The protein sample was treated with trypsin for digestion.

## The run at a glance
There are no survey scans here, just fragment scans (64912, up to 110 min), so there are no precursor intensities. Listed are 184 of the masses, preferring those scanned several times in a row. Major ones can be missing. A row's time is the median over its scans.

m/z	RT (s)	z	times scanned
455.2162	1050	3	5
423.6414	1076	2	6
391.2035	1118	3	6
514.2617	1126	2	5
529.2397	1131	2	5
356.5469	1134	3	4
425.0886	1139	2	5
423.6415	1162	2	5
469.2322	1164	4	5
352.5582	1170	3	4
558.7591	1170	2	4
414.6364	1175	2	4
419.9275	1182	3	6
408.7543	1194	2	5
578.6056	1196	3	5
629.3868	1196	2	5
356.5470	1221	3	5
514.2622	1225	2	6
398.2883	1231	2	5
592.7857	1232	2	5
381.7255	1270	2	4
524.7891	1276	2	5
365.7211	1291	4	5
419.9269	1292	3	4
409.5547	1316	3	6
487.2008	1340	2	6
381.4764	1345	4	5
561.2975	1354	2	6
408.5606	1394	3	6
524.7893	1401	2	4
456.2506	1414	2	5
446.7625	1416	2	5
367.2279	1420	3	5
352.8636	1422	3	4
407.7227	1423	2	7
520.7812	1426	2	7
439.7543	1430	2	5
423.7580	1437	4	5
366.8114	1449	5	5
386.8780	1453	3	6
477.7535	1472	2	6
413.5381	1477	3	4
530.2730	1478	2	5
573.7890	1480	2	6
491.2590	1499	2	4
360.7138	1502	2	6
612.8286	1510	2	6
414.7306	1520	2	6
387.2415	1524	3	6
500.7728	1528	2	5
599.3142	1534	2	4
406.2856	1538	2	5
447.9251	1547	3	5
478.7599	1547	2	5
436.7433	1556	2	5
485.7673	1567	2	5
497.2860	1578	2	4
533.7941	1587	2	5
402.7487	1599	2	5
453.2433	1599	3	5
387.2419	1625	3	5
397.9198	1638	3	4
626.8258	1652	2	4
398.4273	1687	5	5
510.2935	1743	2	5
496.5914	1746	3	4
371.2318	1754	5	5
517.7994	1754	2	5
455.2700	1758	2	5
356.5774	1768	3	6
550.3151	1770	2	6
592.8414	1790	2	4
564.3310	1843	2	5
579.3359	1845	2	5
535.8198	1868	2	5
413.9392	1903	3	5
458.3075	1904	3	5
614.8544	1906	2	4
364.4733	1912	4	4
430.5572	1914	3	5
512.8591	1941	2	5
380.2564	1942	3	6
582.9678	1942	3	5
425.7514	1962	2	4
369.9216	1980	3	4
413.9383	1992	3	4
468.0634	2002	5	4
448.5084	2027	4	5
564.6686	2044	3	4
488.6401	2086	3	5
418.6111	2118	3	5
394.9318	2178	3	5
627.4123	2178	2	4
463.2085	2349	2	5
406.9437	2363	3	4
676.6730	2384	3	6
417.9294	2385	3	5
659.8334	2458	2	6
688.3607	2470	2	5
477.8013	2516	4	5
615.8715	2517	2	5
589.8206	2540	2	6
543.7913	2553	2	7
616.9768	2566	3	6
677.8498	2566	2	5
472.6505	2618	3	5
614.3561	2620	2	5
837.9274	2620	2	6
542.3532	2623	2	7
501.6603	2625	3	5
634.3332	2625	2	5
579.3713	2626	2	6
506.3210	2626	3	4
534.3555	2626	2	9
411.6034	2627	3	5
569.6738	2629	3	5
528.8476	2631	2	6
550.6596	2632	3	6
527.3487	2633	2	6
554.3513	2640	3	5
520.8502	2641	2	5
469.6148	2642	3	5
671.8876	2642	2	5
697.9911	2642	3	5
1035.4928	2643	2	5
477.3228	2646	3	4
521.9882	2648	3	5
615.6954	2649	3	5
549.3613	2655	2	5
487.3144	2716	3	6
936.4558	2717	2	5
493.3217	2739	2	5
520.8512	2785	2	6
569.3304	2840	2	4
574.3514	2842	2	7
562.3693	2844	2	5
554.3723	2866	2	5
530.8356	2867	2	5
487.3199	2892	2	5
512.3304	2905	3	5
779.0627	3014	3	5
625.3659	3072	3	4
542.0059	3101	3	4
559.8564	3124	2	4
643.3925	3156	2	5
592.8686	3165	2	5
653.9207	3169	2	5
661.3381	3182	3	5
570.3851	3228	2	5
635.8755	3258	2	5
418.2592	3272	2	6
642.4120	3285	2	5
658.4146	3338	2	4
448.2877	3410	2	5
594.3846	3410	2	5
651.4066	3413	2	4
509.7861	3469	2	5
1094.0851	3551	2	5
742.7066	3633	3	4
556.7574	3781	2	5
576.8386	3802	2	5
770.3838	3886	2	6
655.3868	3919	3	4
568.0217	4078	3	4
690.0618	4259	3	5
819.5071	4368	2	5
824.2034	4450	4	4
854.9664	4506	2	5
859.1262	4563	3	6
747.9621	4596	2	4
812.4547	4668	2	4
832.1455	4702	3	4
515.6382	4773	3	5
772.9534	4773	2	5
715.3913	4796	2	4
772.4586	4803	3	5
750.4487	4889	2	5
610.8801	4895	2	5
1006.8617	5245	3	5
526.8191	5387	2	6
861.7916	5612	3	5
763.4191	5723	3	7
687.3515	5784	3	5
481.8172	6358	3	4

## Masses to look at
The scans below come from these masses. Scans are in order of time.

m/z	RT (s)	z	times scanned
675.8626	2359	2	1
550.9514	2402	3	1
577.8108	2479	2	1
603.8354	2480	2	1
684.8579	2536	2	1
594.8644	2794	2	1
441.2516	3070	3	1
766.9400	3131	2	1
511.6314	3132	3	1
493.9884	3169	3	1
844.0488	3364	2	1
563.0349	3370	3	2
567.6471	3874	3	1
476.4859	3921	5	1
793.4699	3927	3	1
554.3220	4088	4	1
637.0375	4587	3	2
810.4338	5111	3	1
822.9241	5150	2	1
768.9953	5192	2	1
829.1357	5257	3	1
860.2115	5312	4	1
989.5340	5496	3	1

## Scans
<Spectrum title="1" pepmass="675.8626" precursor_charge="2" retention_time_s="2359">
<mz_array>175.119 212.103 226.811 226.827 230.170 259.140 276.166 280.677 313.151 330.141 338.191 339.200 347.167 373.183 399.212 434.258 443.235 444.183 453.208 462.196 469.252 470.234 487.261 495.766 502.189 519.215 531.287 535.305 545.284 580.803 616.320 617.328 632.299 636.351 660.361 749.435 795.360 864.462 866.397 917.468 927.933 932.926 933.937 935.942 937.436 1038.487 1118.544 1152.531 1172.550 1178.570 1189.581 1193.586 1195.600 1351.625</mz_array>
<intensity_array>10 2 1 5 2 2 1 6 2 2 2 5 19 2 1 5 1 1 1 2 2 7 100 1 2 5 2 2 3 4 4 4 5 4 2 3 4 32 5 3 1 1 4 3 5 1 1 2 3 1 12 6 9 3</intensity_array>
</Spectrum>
Assignments:
175.12 y_1
276.17 y_2
487.26 y_4
917.47 y_8
434.26 b_1
535.31 b_2
636.35 b_3
749.44 b_4
864.46 b_5
259.14 y_2-NH3
373.18 y_3-NH3
469.25 y_4-H2O
470.23 y_4-NH3
212.10 int. PN
313.15 int. PNT
Putative peptide: [TMTpro]-ETTLDPNTR (0.99)

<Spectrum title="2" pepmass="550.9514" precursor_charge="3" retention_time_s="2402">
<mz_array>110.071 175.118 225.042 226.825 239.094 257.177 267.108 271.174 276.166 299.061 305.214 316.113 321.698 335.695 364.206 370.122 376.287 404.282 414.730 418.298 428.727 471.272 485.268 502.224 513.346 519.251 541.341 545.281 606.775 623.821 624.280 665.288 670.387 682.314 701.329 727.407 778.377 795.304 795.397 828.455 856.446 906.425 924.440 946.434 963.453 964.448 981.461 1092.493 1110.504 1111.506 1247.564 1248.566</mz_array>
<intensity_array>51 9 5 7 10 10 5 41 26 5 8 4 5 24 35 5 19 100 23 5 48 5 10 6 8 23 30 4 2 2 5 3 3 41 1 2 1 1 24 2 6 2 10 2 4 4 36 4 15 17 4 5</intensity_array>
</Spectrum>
Assignments:
175.12 y_1
276.17 y_2
519.25 y_4
682.31 y_5
795.40 y_6
924.44 y_7
981.46 y_8
1110.50 y_9
1247.56 y_10
624.28 y_10++
404.28 b_1
541.34 b_2
271.17 b_2++
670.39 b_3
335.70 b_3++
727.41 b_4
364.21 b_4++
856.45 b_5
428.73 b_5++
485.27 b_6++
623.82 b_8++
502.22 y_4-NH3
665.29 y_5-NH3
778.38 y_6-NH3
906.43 y_7-H2O
963.45 y_8-H2O
1092.49 y_9-H2O
376.29 a_1
513.35 a_2
828.46 a_5
267.11 int. HE
316.11 int. EGE
110.07 H immonium
305.21 whole tag
964.45 y_8-H2O iso1
1111.51 y_9 iso1
1248.57 y_10 iso1
Putative peptide: [TMTpro]-VHEGELYNETR (0.99)

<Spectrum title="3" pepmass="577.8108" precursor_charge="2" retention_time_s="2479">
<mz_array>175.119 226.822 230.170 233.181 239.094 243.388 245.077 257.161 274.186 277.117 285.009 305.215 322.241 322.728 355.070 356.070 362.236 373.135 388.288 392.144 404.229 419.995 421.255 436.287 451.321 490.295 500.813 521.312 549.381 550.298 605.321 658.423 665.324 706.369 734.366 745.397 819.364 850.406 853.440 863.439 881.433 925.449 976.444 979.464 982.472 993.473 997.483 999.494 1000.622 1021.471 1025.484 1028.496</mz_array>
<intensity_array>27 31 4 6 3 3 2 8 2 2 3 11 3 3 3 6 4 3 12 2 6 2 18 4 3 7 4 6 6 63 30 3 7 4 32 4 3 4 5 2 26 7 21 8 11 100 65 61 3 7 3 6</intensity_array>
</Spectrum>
Assignments:
175.12 y_1
274.19 y_2
421.26 y_3
550.30 y_4
665.32 y_5
362.24 b_1
490.30 b_2
605.32 b_3
734.37 b_4
881.43 b_5
257.16 y_2-NH3
404.23 y_3-NH3
706.37 a_4
853.44 a_5
373.14 int. QDE
392.14 int. DEF
305.22 whole tag
Putative peptide: [TMTpro]-GQDEFVR (0.99)

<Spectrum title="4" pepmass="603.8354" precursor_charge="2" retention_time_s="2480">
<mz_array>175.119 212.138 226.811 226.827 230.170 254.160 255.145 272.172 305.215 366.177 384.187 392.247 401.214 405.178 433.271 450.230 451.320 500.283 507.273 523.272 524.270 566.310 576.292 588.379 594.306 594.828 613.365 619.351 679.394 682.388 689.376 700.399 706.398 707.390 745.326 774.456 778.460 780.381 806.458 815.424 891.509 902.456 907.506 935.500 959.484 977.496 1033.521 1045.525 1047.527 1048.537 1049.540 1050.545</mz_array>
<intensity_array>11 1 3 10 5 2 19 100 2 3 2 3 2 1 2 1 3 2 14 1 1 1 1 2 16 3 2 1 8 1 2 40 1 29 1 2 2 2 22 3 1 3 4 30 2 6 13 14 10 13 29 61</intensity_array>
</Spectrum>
Assignments:
175.12 y_1
272.17 y_2
401.21 y_3
806.46 b_5
935.50 b_6
254.16 y_2-H2O
255.15 y_2-NH3
384.19 y_3-NH3
778.46 a_5
907.51 a_6
594.83 precursor-H2O++
305.22 whole tag
Putative peptide: [TMTpro]-TITGEEPR (0.30)

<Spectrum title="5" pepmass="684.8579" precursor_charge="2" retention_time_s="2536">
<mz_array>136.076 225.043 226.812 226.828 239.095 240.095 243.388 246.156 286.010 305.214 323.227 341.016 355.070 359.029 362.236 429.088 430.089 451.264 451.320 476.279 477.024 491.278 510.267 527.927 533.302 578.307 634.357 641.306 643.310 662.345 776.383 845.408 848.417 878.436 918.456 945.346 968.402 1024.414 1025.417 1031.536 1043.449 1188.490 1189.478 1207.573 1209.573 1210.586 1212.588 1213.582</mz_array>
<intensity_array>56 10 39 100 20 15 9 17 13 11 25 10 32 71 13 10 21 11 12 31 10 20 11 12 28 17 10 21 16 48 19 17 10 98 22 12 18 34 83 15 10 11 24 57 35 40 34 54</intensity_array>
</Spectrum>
Assignments:
451.26 y_3
878.44 y_7
491.28 b_2
578.31 b_3
918.46 b_6
1031.54 b_7
136.08 Y immonium
305.21 whole tag
Putative peptide: [TMTpro]-ADSPNEIYR (0.90)

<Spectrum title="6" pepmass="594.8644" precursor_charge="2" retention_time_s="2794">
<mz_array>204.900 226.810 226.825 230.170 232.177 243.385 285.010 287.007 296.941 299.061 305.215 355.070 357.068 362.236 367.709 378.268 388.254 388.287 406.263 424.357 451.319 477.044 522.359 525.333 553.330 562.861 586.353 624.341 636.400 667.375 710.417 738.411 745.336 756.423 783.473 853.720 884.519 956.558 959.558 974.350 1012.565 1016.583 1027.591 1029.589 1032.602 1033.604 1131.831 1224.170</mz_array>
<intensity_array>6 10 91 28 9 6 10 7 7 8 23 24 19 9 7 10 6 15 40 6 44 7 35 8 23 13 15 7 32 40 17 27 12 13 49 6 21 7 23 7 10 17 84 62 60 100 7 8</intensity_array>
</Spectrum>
Assignments: no assignments
Putative peptide: no confident match

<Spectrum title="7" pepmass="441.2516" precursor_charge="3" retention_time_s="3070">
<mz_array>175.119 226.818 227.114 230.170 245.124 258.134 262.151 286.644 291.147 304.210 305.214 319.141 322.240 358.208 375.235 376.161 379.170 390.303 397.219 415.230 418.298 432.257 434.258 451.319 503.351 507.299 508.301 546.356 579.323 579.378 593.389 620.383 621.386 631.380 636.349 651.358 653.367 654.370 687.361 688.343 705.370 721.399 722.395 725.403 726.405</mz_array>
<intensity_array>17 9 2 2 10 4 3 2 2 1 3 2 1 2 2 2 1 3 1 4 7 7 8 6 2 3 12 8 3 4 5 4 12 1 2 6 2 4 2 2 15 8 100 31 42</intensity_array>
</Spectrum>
Assignments: no assignments
Putative peptide: none found

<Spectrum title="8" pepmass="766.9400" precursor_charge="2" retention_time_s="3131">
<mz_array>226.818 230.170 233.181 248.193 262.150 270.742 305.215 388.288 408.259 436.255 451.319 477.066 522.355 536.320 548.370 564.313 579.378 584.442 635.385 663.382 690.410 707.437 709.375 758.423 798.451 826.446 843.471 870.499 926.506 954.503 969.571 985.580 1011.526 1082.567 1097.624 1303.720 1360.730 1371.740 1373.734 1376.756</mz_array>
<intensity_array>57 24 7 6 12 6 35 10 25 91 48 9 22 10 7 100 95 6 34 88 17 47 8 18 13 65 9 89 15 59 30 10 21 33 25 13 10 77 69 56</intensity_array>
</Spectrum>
Assignments:
451.32 y_1
522.36 y_2
579.38 y_3
707.44 y_4
870.50 y_5
969.57 y_6
1097.62 y_7
436.26 b_1
564.31 b_2
663.38 b_3
826.45 b_4
954.50 b_5
1011.53 b_6
1082.57 b_7
690.41 y_4-NH3
408.26 a_1
536.32 a_2
635.39 a_3
798.45 a_4
926.51 a_5
758.42 precursor-NH3++
305.22 whole tag
Putative peptide: [TMTpro]-MQVYQGAK[TMTpro] (0.99)

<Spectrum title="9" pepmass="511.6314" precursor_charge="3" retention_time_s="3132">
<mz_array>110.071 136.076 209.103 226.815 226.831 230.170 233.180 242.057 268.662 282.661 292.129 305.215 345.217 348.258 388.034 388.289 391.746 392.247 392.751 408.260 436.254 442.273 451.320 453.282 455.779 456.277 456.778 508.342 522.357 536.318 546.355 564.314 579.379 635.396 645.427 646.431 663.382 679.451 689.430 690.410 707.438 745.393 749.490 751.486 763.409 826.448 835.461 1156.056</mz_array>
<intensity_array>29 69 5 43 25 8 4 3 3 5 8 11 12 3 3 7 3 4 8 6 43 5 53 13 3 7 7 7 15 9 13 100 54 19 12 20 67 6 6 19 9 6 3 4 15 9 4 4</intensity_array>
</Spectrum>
Same neutral mass as scan 8, in a different charge state and at about the same time. The peaks in common include scan 8's b_1, b_2, b_3, b_4, y_1, y_2, y_3 and y_4.
Assignments:
451.32 y_1
522.36 y_2
579.38 y_3
707.44 y_4
436.25 b_1
564.31 b_2
663.38 b_3
826.45 b_4
689.43 y_4-H2O
690.41 y_4-NH3
408.26 a_1
536.32 a_2
292.13 int. YQ
136.08 Y immonium
305.22 whole tag
Putative peptide: [TMTpro]-MQVYQGAK[TMTpro] (0.99)

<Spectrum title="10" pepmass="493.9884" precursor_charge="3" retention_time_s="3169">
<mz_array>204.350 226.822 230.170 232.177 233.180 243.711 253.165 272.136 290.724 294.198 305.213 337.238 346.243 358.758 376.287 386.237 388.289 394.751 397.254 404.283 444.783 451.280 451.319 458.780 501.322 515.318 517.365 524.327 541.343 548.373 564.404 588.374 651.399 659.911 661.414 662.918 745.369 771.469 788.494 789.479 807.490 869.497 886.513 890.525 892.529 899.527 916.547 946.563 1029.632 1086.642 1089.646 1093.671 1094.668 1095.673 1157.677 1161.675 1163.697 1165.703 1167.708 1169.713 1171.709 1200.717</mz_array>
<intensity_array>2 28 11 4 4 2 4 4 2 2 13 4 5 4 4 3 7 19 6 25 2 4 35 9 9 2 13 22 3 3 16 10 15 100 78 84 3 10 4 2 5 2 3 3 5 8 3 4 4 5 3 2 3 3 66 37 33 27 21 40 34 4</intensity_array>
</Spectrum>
Assignments:
451.32 y_1
564.40 y_2
807.49 y_4
404.28 b_1
517.37 b_2
337.24 b_3++
788.49 b_4
394.75 b_4++
916.55 b_5
458.78 b_5++
1029.63 b_6
515.32 b_6++
789.48 y_4-H2O
946.56 y_5-NH3
771.47 b_4-NH3
386.24 b_4-NH3++
899.53 b_5-NH3
376.29 a_1
305.21 whole tag
Putative peptide: [TMTpro]-VLRDQLK[TMTpro] (0.99)

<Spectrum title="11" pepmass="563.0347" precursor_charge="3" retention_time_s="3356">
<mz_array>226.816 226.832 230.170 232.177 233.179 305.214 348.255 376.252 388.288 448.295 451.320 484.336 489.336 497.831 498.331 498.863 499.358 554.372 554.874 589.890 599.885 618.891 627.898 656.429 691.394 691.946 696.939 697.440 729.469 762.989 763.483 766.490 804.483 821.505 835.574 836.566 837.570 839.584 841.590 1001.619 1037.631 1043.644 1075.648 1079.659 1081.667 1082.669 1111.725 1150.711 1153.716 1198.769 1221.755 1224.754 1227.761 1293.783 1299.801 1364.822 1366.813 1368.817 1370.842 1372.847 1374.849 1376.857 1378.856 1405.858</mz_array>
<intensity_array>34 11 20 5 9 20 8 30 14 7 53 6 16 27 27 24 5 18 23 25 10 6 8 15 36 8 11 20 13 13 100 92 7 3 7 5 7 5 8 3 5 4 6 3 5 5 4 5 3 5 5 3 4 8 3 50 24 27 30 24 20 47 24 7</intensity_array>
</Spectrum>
Assignments:
451.32 y_1
498.86 y_3++
1111.73 y_4
1198.77 y_5
599.89 y_5++
656.43 y_6++
376.25 b_1
489.34 b_2
691.39 b_4
804.48 b_5
618.89 b_6++
348.26 a_1
305.21 whole tag
Putative peptide: [TMTpro]-AISDLK[TMTpro]K[TMTpro] (0.99)

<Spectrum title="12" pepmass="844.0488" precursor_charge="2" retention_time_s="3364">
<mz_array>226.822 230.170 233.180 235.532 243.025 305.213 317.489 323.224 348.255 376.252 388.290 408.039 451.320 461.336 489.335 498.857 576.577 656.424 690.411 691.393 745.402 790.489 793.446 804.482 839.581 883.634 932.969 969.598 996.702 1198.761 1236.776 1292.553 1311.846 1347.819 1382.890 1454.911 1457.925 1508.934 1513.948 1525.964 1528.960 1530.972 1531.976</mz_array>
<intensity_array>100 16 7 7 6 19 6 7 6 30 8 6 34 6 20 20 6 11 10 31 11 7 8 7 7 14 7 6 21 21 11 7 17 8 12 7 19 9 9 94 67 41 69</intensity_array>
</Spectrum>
The same neutral mass as scan 11, at another charge and at about the same time. Recurring here: that scan's b_1, b_2, b_4, b_5, y_1, y_5 and y_6++.
Assignments:
451.32 y_1
996.70 y_3
1198.76 y_5
1311.85 y_6
656.42 y_6++
376.25 b_1
489.34 b_2
691.39 b_4
804.48 b_5
1236.78 b_6
348.26 a_1
461.34 a_2
305.21 whole tag
Putative peptide: [TMTpro]-AISDLK[TMTpro]K[TMTpro] (0.95)

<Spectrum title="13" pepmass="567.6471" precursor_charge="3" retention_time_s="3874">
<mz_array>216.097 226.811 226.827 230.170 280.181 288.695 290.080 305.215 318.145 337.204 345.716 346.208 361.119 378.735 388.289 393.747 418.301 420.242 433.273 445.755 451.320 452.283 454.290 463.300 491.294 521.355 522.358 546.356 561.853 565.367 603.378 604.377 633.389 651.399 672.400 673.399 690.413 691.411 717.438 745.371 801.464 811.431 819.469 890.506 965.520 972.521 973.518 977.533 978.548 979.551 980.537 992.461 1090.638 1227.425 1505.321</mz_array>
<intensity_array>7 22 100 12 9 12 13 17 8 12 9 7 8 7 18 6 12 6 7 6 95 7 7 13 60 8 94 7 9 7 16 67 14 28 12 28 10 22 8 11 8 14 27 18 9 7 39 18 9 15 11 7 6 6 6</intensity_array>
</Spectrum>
Assignments:
451.32 y_1
522.36 y_2
651.40 y_3
811.43 y_4
491.29 b_1
604.38 b_2
691.41 b_3
819.47 b_4
890.51 b_5
633.39 y_3-H2O
673.40 b_3-H2O
801.46 b_4-H2O
463.30 a_1
216.10 int. SQ
290.08 int. C[Carbamidomethyl]E
361.12 int. AC[Carbamidomethyl]E
305.22 whole tag
Putative peptide: [TMTpro]-WLSQAC[Carbamidomethyl]EAK[TMTpro] (0.99)

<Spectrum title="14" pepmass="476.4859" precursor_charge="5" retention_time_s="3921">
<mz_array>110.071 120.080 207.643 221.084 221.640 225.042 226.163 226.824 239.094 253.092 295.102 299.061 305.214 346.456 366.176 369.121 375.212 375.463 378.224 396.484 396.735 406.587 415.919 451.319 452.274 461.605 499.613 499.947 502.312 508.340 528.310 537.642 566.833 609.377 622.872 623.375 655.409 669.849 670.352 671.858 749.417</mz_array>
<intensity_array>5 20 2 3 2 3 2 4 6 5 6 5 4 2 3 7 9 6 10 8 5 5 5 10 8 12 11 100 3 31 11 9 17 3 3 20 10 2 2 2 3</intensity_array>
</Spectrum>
Assignments:
451.32 y_1
226.16 y_1++
508.34 y_2
655.41 y_3
221.64 b_1++
502.31 b_3++
566.83 b_4++
378.22 b_4+++
623.38 b_5++
415.92 b_5+++
461.61 b_6+++
749.42 b_7++
499.95 b_7+++
537.64 b_8+++
253.09 int. HD
366.18 int. IHD
110.07 H immonium
120.08 F immonium
305.21 whole tag
Putative peptide: [TMTpro]-HEK[TMTpro]EIHDILFGK[TMTpro] (0.99)

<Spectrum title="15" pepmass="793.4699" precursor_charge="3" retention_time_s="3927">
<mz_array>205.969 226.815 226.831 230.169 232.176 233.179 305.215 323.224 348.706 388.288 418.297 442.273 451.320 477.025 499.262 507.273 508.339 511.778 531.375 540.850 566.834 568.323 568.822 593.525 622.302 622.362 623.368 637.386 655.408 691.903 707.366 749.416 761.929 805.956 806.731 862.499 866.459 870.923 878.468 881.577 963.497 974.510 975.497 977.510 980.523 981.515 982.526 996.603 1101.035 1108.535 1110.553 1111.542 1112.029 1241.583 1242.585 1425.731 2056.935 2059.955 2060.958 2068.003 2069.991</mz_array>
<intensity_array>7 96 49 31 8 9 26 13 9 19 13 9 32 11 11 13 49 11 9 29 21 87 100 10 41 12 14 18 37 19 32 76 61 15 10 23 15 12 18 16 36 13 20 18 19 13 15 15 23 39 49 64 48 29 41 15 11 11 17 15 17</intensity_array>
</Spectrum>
Same neutral mass as scan 14, in a different charge state and at about the same time. The peaks in common include that scan's b_4++, b_5++, b_7++, y_1, y_2 and y_3.
Assignments:
451.32 y_1
508.34 y_2
655.41 y_3
881.58 y_5
996.60 y_6
442.27 b_1
566.83 b_4++
623.37 b_5++
691.90 b_6++
749.42 b_7++
805.96 b_8++
862.50 b_9++
305.22 whole tag
Putative peptide: [TMTpro]-HEK[TMTpro]EIHDILFGK[TMTpro] (0.99)
Likely co-fragmented peptide: [TMTpro]-SDDLLDYDIRNDEGK[TMTpro] (3+, m/z 792.74): b_2 507.27, b_3 622.30, y_3 637.39, b_6 963.50, b_8 1241.58

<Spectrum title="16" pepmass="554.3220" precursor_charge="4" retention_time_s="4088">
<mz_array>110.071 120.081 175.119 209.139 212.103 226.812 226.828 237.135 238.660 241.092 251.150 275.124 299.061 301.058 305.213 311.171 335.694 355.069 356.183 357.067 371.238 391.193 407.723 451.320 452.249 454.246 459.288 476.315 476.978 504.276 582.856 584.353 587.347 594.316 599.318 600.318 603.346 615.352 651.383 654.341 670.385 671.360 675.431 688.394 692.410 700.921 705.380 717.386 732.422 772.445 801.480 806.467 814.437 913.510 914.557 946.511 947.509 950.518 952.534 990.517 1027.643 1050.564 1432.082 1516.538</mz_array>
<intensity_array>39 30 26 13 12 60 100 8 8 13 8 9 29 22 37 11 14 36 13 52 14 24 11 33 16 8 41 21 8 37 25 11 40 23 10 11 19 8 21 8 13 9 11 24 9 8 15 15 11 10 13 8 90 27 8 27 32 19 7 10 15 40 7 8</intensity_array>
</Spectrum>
Assignments:
175.12 y_1
391.19 y_3
504.28 y_4
603.35 y_5
717.39 y_6
814.44 y_7
407.72 y_7++
913.51 y_8
1050.56 y_9
594.32 y_10++
459.29 b_2
587.35 b_3
688.39 b_4
801.48 b_5
914.56 b_6
1027.64 b_7
582.86 b_8++
651.38 b_9++
700.92 b_10++
806.47 b_12++
670.39 b_4-H2O
671.36 b_4-NH3
692.41 b_10-NH3++
209.14 int. HV-CO
212.10 int. PN
237.14 int. HV
251.15 int. LH
275.12 int. HH
311.17 int. VPN
110.07 H immonium
305.21 whole tag
Putative peptide: [TMTpro]-PGQTLLLHHVPNVLSER (0.99)

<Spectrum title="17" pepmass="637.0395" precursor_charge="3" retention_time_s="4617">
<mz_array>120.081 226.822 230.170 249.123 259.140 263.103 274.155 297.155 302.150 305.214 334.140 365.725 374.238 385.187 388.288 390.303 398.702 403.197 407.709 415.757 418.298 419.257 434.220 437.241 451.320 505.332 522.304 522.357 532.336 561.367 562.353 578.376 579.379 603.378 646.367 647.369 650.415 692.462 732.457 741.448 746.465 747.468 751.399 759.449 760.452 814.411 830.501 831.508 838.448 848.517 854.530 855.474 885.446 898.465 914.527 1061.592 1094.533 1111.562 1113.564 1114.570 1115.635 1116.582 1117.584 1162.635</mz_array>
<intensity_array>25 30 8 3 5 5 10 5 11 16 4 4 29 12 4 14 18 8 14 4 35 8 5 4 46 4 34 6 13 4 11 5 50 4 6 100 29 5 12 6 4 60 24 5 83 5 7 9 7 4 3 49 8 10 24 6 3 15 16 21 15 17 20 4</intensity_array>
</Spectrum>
Assignments:
451.32 y_1
579.38 y_2
650.42 y_3
747.47 y_4
374.24 y_4++
848.52 y_5
419.26 b_1
532.34 b_2
647.37 b_3
760.45 b_4
914.53 b_6
1061.59 b_7
1162.64 b_8
561.37 y_2-H2O
562.35 y_2-NH3
365.73 y_4-NH3++
830.50 y_5-H2O
415.76 y_5-H2O++
732.46 a_4
249.12 int. FT
297.16 int. PAQ
302.15 int. PGF
403.20 int. PGFT
120.08 F immonium
305.21 whole tag
Putative peptide: [TMTpro]-NLDLPGFTPAQK[TMTpro] (0.99)

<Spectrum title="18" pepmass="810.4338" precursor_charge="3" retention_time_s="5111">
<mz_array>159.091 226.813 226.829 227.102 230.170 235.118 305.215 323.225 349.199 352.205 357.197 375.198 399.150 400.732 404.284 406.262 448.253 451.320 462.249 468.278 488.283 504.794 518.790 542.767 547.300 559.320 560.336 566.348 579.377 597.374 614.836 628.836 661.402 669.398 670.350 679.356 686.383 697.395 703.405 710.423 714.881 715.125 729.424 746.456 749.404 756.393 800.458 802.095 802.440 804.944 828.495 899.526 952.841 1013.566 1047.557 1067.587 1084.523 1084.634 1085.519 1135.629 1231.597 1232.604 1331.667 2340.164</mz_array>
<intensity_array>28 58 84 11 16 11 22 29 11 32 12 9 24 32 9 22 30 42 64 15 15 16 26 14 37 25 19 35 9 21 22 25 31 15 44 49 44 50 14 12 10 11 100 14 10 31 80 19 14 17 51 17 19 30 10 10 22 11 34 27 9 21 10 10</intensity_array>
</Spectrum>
Assignments:
451.32 y_1
566.35 y_2
703.41 y_3
352.21 y_3++
800.46 y_4
400.73 y_4++
468.28 b_1
686.38 b_3
1084.52 b_7
1231.60 b_8
399.15 int. PDGE
159.09 W immonium
305.22 whole tag
Putative peptide: [TMTpro]-YFAPDGEFVLWPHDK[TMTpro] (0.99)

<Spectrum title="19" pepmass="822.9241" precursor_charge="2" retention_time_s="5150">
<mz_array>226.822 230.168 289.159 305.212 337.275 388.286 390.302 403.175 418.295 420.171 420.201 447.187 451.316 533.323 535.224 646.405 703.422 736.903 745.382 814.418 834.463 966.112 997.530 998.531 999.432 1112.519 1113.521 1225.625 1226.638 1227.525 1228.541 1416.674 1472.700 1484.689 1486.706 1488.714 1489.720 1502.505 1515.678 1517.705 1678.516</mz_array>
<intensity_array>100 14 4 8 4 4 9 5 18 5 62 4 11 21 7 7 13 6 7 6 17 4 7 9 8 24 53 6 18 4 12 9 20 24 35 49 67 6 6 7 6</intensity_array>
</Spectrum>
Assignments:
289.16 y_2
420.20 y_3
535.22 y_4
999.43 y_8
1112.52 y_9
1227.53 y_10
418.30 b_1
533.32 b_2
646.41 b_3
703.42 b_4
834.46 b_5
997.53 b_6
1225.63 b_8
403.18 y_3-NH3
390.30 a_1
814.42 precursor-NH3++
305.21 whole tag
Putative peptide: [TMTpro]-LDLGMYLDMNR (0.99)

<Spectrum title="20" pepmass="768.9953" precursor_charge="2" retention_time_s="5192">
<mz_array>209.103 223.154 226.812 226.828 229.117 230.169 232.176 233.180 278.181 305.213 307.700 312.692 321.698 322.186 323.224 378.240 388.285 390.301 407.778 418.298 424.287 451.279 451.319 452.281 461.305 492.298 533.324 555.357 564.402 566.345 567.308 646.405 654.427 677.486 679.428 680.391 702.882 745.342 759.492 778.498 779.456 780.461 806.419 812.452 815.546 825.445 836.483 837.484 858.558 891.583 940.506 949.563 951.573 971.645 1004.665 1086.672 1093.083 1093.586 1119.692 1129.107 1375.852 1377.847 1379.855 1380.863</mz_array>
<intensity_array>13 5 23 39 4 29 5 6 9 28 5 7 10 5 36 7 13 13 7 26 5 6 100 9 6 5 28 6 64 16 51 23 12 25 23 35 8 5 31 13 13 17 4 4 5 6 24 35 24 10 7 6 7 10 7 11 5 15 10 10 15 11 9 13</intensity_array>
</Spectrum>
Assignments:
451.32 y_1
566.35 y_2
679.43 y_3
778.50 y_4
891.58 y_5
1004.67 y_6
1119.69 y_7
418.30 b_1
533.32 b_2
646.41 b_3
759.49 b_4
858.56 b_5
971.65 b_6
1086.67 b_7
390.30 a_1
305.21 whole tag
Putative peptide: [TMTpro]-IDILVLDK[TMTpro] (0.99)

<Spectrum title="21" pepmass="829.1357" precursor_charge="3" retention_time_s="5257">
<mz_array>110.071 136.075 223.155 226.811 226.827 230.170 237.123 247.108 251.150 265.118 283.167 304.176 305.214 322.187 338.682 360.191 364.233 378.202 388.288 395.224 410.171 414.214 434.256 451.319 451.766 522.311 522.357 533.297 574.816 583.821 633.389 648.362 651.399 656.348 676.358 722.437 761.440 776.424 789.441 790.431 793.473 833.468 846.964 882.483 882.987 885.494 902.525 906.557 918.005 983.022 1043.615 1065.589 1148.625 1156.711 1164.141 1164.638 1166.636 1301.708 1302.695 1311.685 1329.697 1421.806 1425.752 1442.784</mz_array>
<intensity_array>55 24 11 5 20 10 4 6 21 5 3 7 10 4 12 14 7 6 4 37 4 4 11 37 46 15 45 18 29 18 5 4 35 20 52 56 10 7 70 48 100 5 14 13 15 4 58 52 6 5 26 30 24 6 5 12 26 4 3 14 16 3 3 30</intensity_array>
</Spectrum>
Assignments:
451.32 y_1
522.36 y_2
651.40 y_3
722.44 y_4
793.47 y_5
906.56 y_6
1043.62 y_7
522.31 y_7++
434.26 b_1
676.36 b_3
789.44 b_4
902.53 b_5
1065.59 b_6
1166.64 b_7
1329.70 b_8
1442.78 b_9
790.43 b_10++
846.96 b_11++
882.48 b_12++
918.01 b_13++
633.39 y_3-H2O
885.49 b_5-NH3
1148.63 b_7-H2O
1311.69 b_8-H2O
1425.75 b_9-NH3
648.36 a_3
1301.71 a_8
223.16 int. LH-CO
237.12 int. YT-CO
247.11 int. YT-H2O
251.15 int. LH
265.12 int. YT
322.19 int. HLA
360.19 int. LYT-H2O
364.23 int. LHL
378.20 int. LYT
414.21 int. YLH
110.07 H immonium
136.08 Y immonium
305.21 whole tag
882.99 b_12++ iso1
Putative peptide: [TMTpro]-ENQILYTYLHLAAEAK[TMTpro] (0.99)

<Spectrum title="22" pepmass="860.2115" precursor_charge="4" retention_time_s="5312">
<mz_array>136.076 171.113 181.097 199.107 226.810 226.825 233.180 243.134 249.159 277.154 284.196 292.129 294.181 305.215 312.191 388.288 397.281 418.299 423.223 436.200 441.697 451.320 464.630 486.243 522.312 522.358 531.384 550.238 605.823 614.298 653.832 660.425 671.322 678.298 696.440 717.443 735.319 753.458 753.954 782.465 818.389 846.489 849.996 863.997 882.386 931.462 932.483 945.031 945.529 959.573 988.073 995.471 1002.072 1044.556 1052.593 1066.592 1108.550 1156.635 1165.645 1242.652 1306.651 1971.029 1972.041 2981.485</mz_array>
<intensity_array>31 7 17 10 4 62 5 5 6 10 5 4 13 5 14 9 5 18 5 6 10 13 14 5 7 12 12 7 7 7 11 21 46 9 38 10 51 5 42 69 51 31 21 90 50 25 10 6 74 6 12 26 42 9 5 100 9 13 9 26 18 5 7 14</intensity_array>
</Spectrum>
Assignments:
436.20 y_3
550.24 y_4
678.30 y_5
735.32 y_6
882.39 y_7
441.70 y_7++
995.47 y_8
1108.55 y_9
1306.65 y_11
653.83 y_11++
418.30 b_1
531.38 b_2
660.43 b_3
717.44 b_4
846.49 b_5
959.57 b_6
696.44 b_7++
753.95 b_8++
782.47 b_9++
864.00 b_10++
945.53 b_11++
1002.07 b_12++
1066.59 b_13++
1165.65 b_15++
486.24 y_4-CH4SO
614.30 y_5-CH4SO
671.32 y_6-CH4SO
818.39 y_7-CH4SO
1044.56 y_9-CH4SO
1242.65 y_11-CH4SO
1156.64 b_15-H2O++
171.11 int. PT-CO
181.10 int. PT-H2O
199.11 int. PT
243.13 int. LE
249.16 int. YL-CO
277.15 int. YL
294.18 int. PTI-H2O
312.19 int. PTI
136.08 Y immonium
305.22 whole tag
Putative peptide: [TMTpro]-LLEGELK[TMTpro]DGYYLEPTILFGQNNM[Oxidation]R (0.99)

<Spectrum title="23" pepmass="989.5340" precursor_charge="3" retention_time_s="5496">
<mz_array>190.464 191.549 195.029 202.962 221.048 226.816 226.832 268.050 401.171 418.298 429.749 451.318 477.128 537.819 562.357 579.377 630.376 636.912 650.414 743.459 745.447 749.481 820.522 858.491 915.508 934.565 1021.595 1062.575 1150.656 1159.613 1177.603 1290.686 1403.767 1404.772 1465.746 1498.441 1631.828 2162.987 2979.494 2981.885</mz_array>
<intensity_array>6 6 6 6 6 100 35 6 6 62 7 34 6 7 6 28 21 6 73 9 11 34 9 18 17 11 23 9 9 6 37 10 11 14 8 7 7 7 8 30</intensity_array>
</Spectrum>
Assignments:
451.32 y_1
579.38 y_2
650.41 y_3
749.48 y_4
820.52 y_5
934.57 y_6
1021.60 y_7
418.30 b_1
630.38 b_3
743.46 b_4
858.49 b_5
915.51 b_6
1062.58 b_7
1177.60 b_8
1290.69 b_9
1403.77 b_10
1404.77 b_10 iso1
Putative peptide: [TMTpro]-LPDLDGFDLLNNWQSNAVAQK[TMTpro] (0.99)

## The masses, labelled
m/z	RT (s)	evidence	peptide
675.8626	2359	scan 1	[TMTpro]-ETTLDPNTR
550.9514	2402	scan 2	[TMTpro]-VHEGELYNETR
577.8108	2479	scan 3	[TMTpro]-GQDEFVR
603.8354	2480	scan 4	[TMTpro]-TITGEEPR (only a guess)
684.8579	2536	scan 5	[TMTpro]-ADSPNEIYR
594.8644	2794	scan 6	unassigned
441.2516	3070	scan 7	unassigned
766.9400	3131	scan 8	[TMTpro]-MQVYQGAK[TMTpro]
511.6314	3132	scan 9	[TMTpro]-MQVYQGAK[TMTpro]
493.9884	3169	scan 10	[TMTpro]-VLRDQLK[TMTpro]
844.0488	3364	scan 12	[TMTpro]-AISDLK[TMTpro]K[TMTpro]
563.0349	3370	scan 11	[TMTpro]-AISDLK[TMTpro]K[TMTpro]
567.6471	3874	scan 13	[TMTpro]-WLSQAC[Carbamidomethyl]EAK[TMTpro]
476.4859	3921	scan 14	[TMTpro]-HEK[TMTpro]EIHDILFGK[TMTpro]
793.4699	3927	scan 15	[TMTpro]-HEK[TMTpro]EIHDILFGK[TMTpro]
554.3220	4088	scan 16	[TMTpro]-PGQTLLLHHVPNVLSER
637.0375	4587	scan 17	[TMTpro]-NLDLPGFTPAQK[TMTpro]
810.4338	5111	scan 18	[TMTpro]-YFAPDGEFVLWPHDK[TMTpro]
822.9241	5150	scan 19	[TMTpro]-LDLGMYLDMNR
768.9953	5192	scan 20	[TMTpro]-IDILVLDK[TMTpro]
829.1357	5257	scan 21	[TMTpro]-ENQILYTYLHLAAEAK[TMTpro]
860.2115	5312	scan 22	[TMTpro]-LLEGELK[TMTpro]DGYYLEPTILFGQNNM[Oxidation]R
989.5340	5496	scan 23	[TMTpro]-LPDLDGFDLLNNWQSNAVAQK[TMTpro]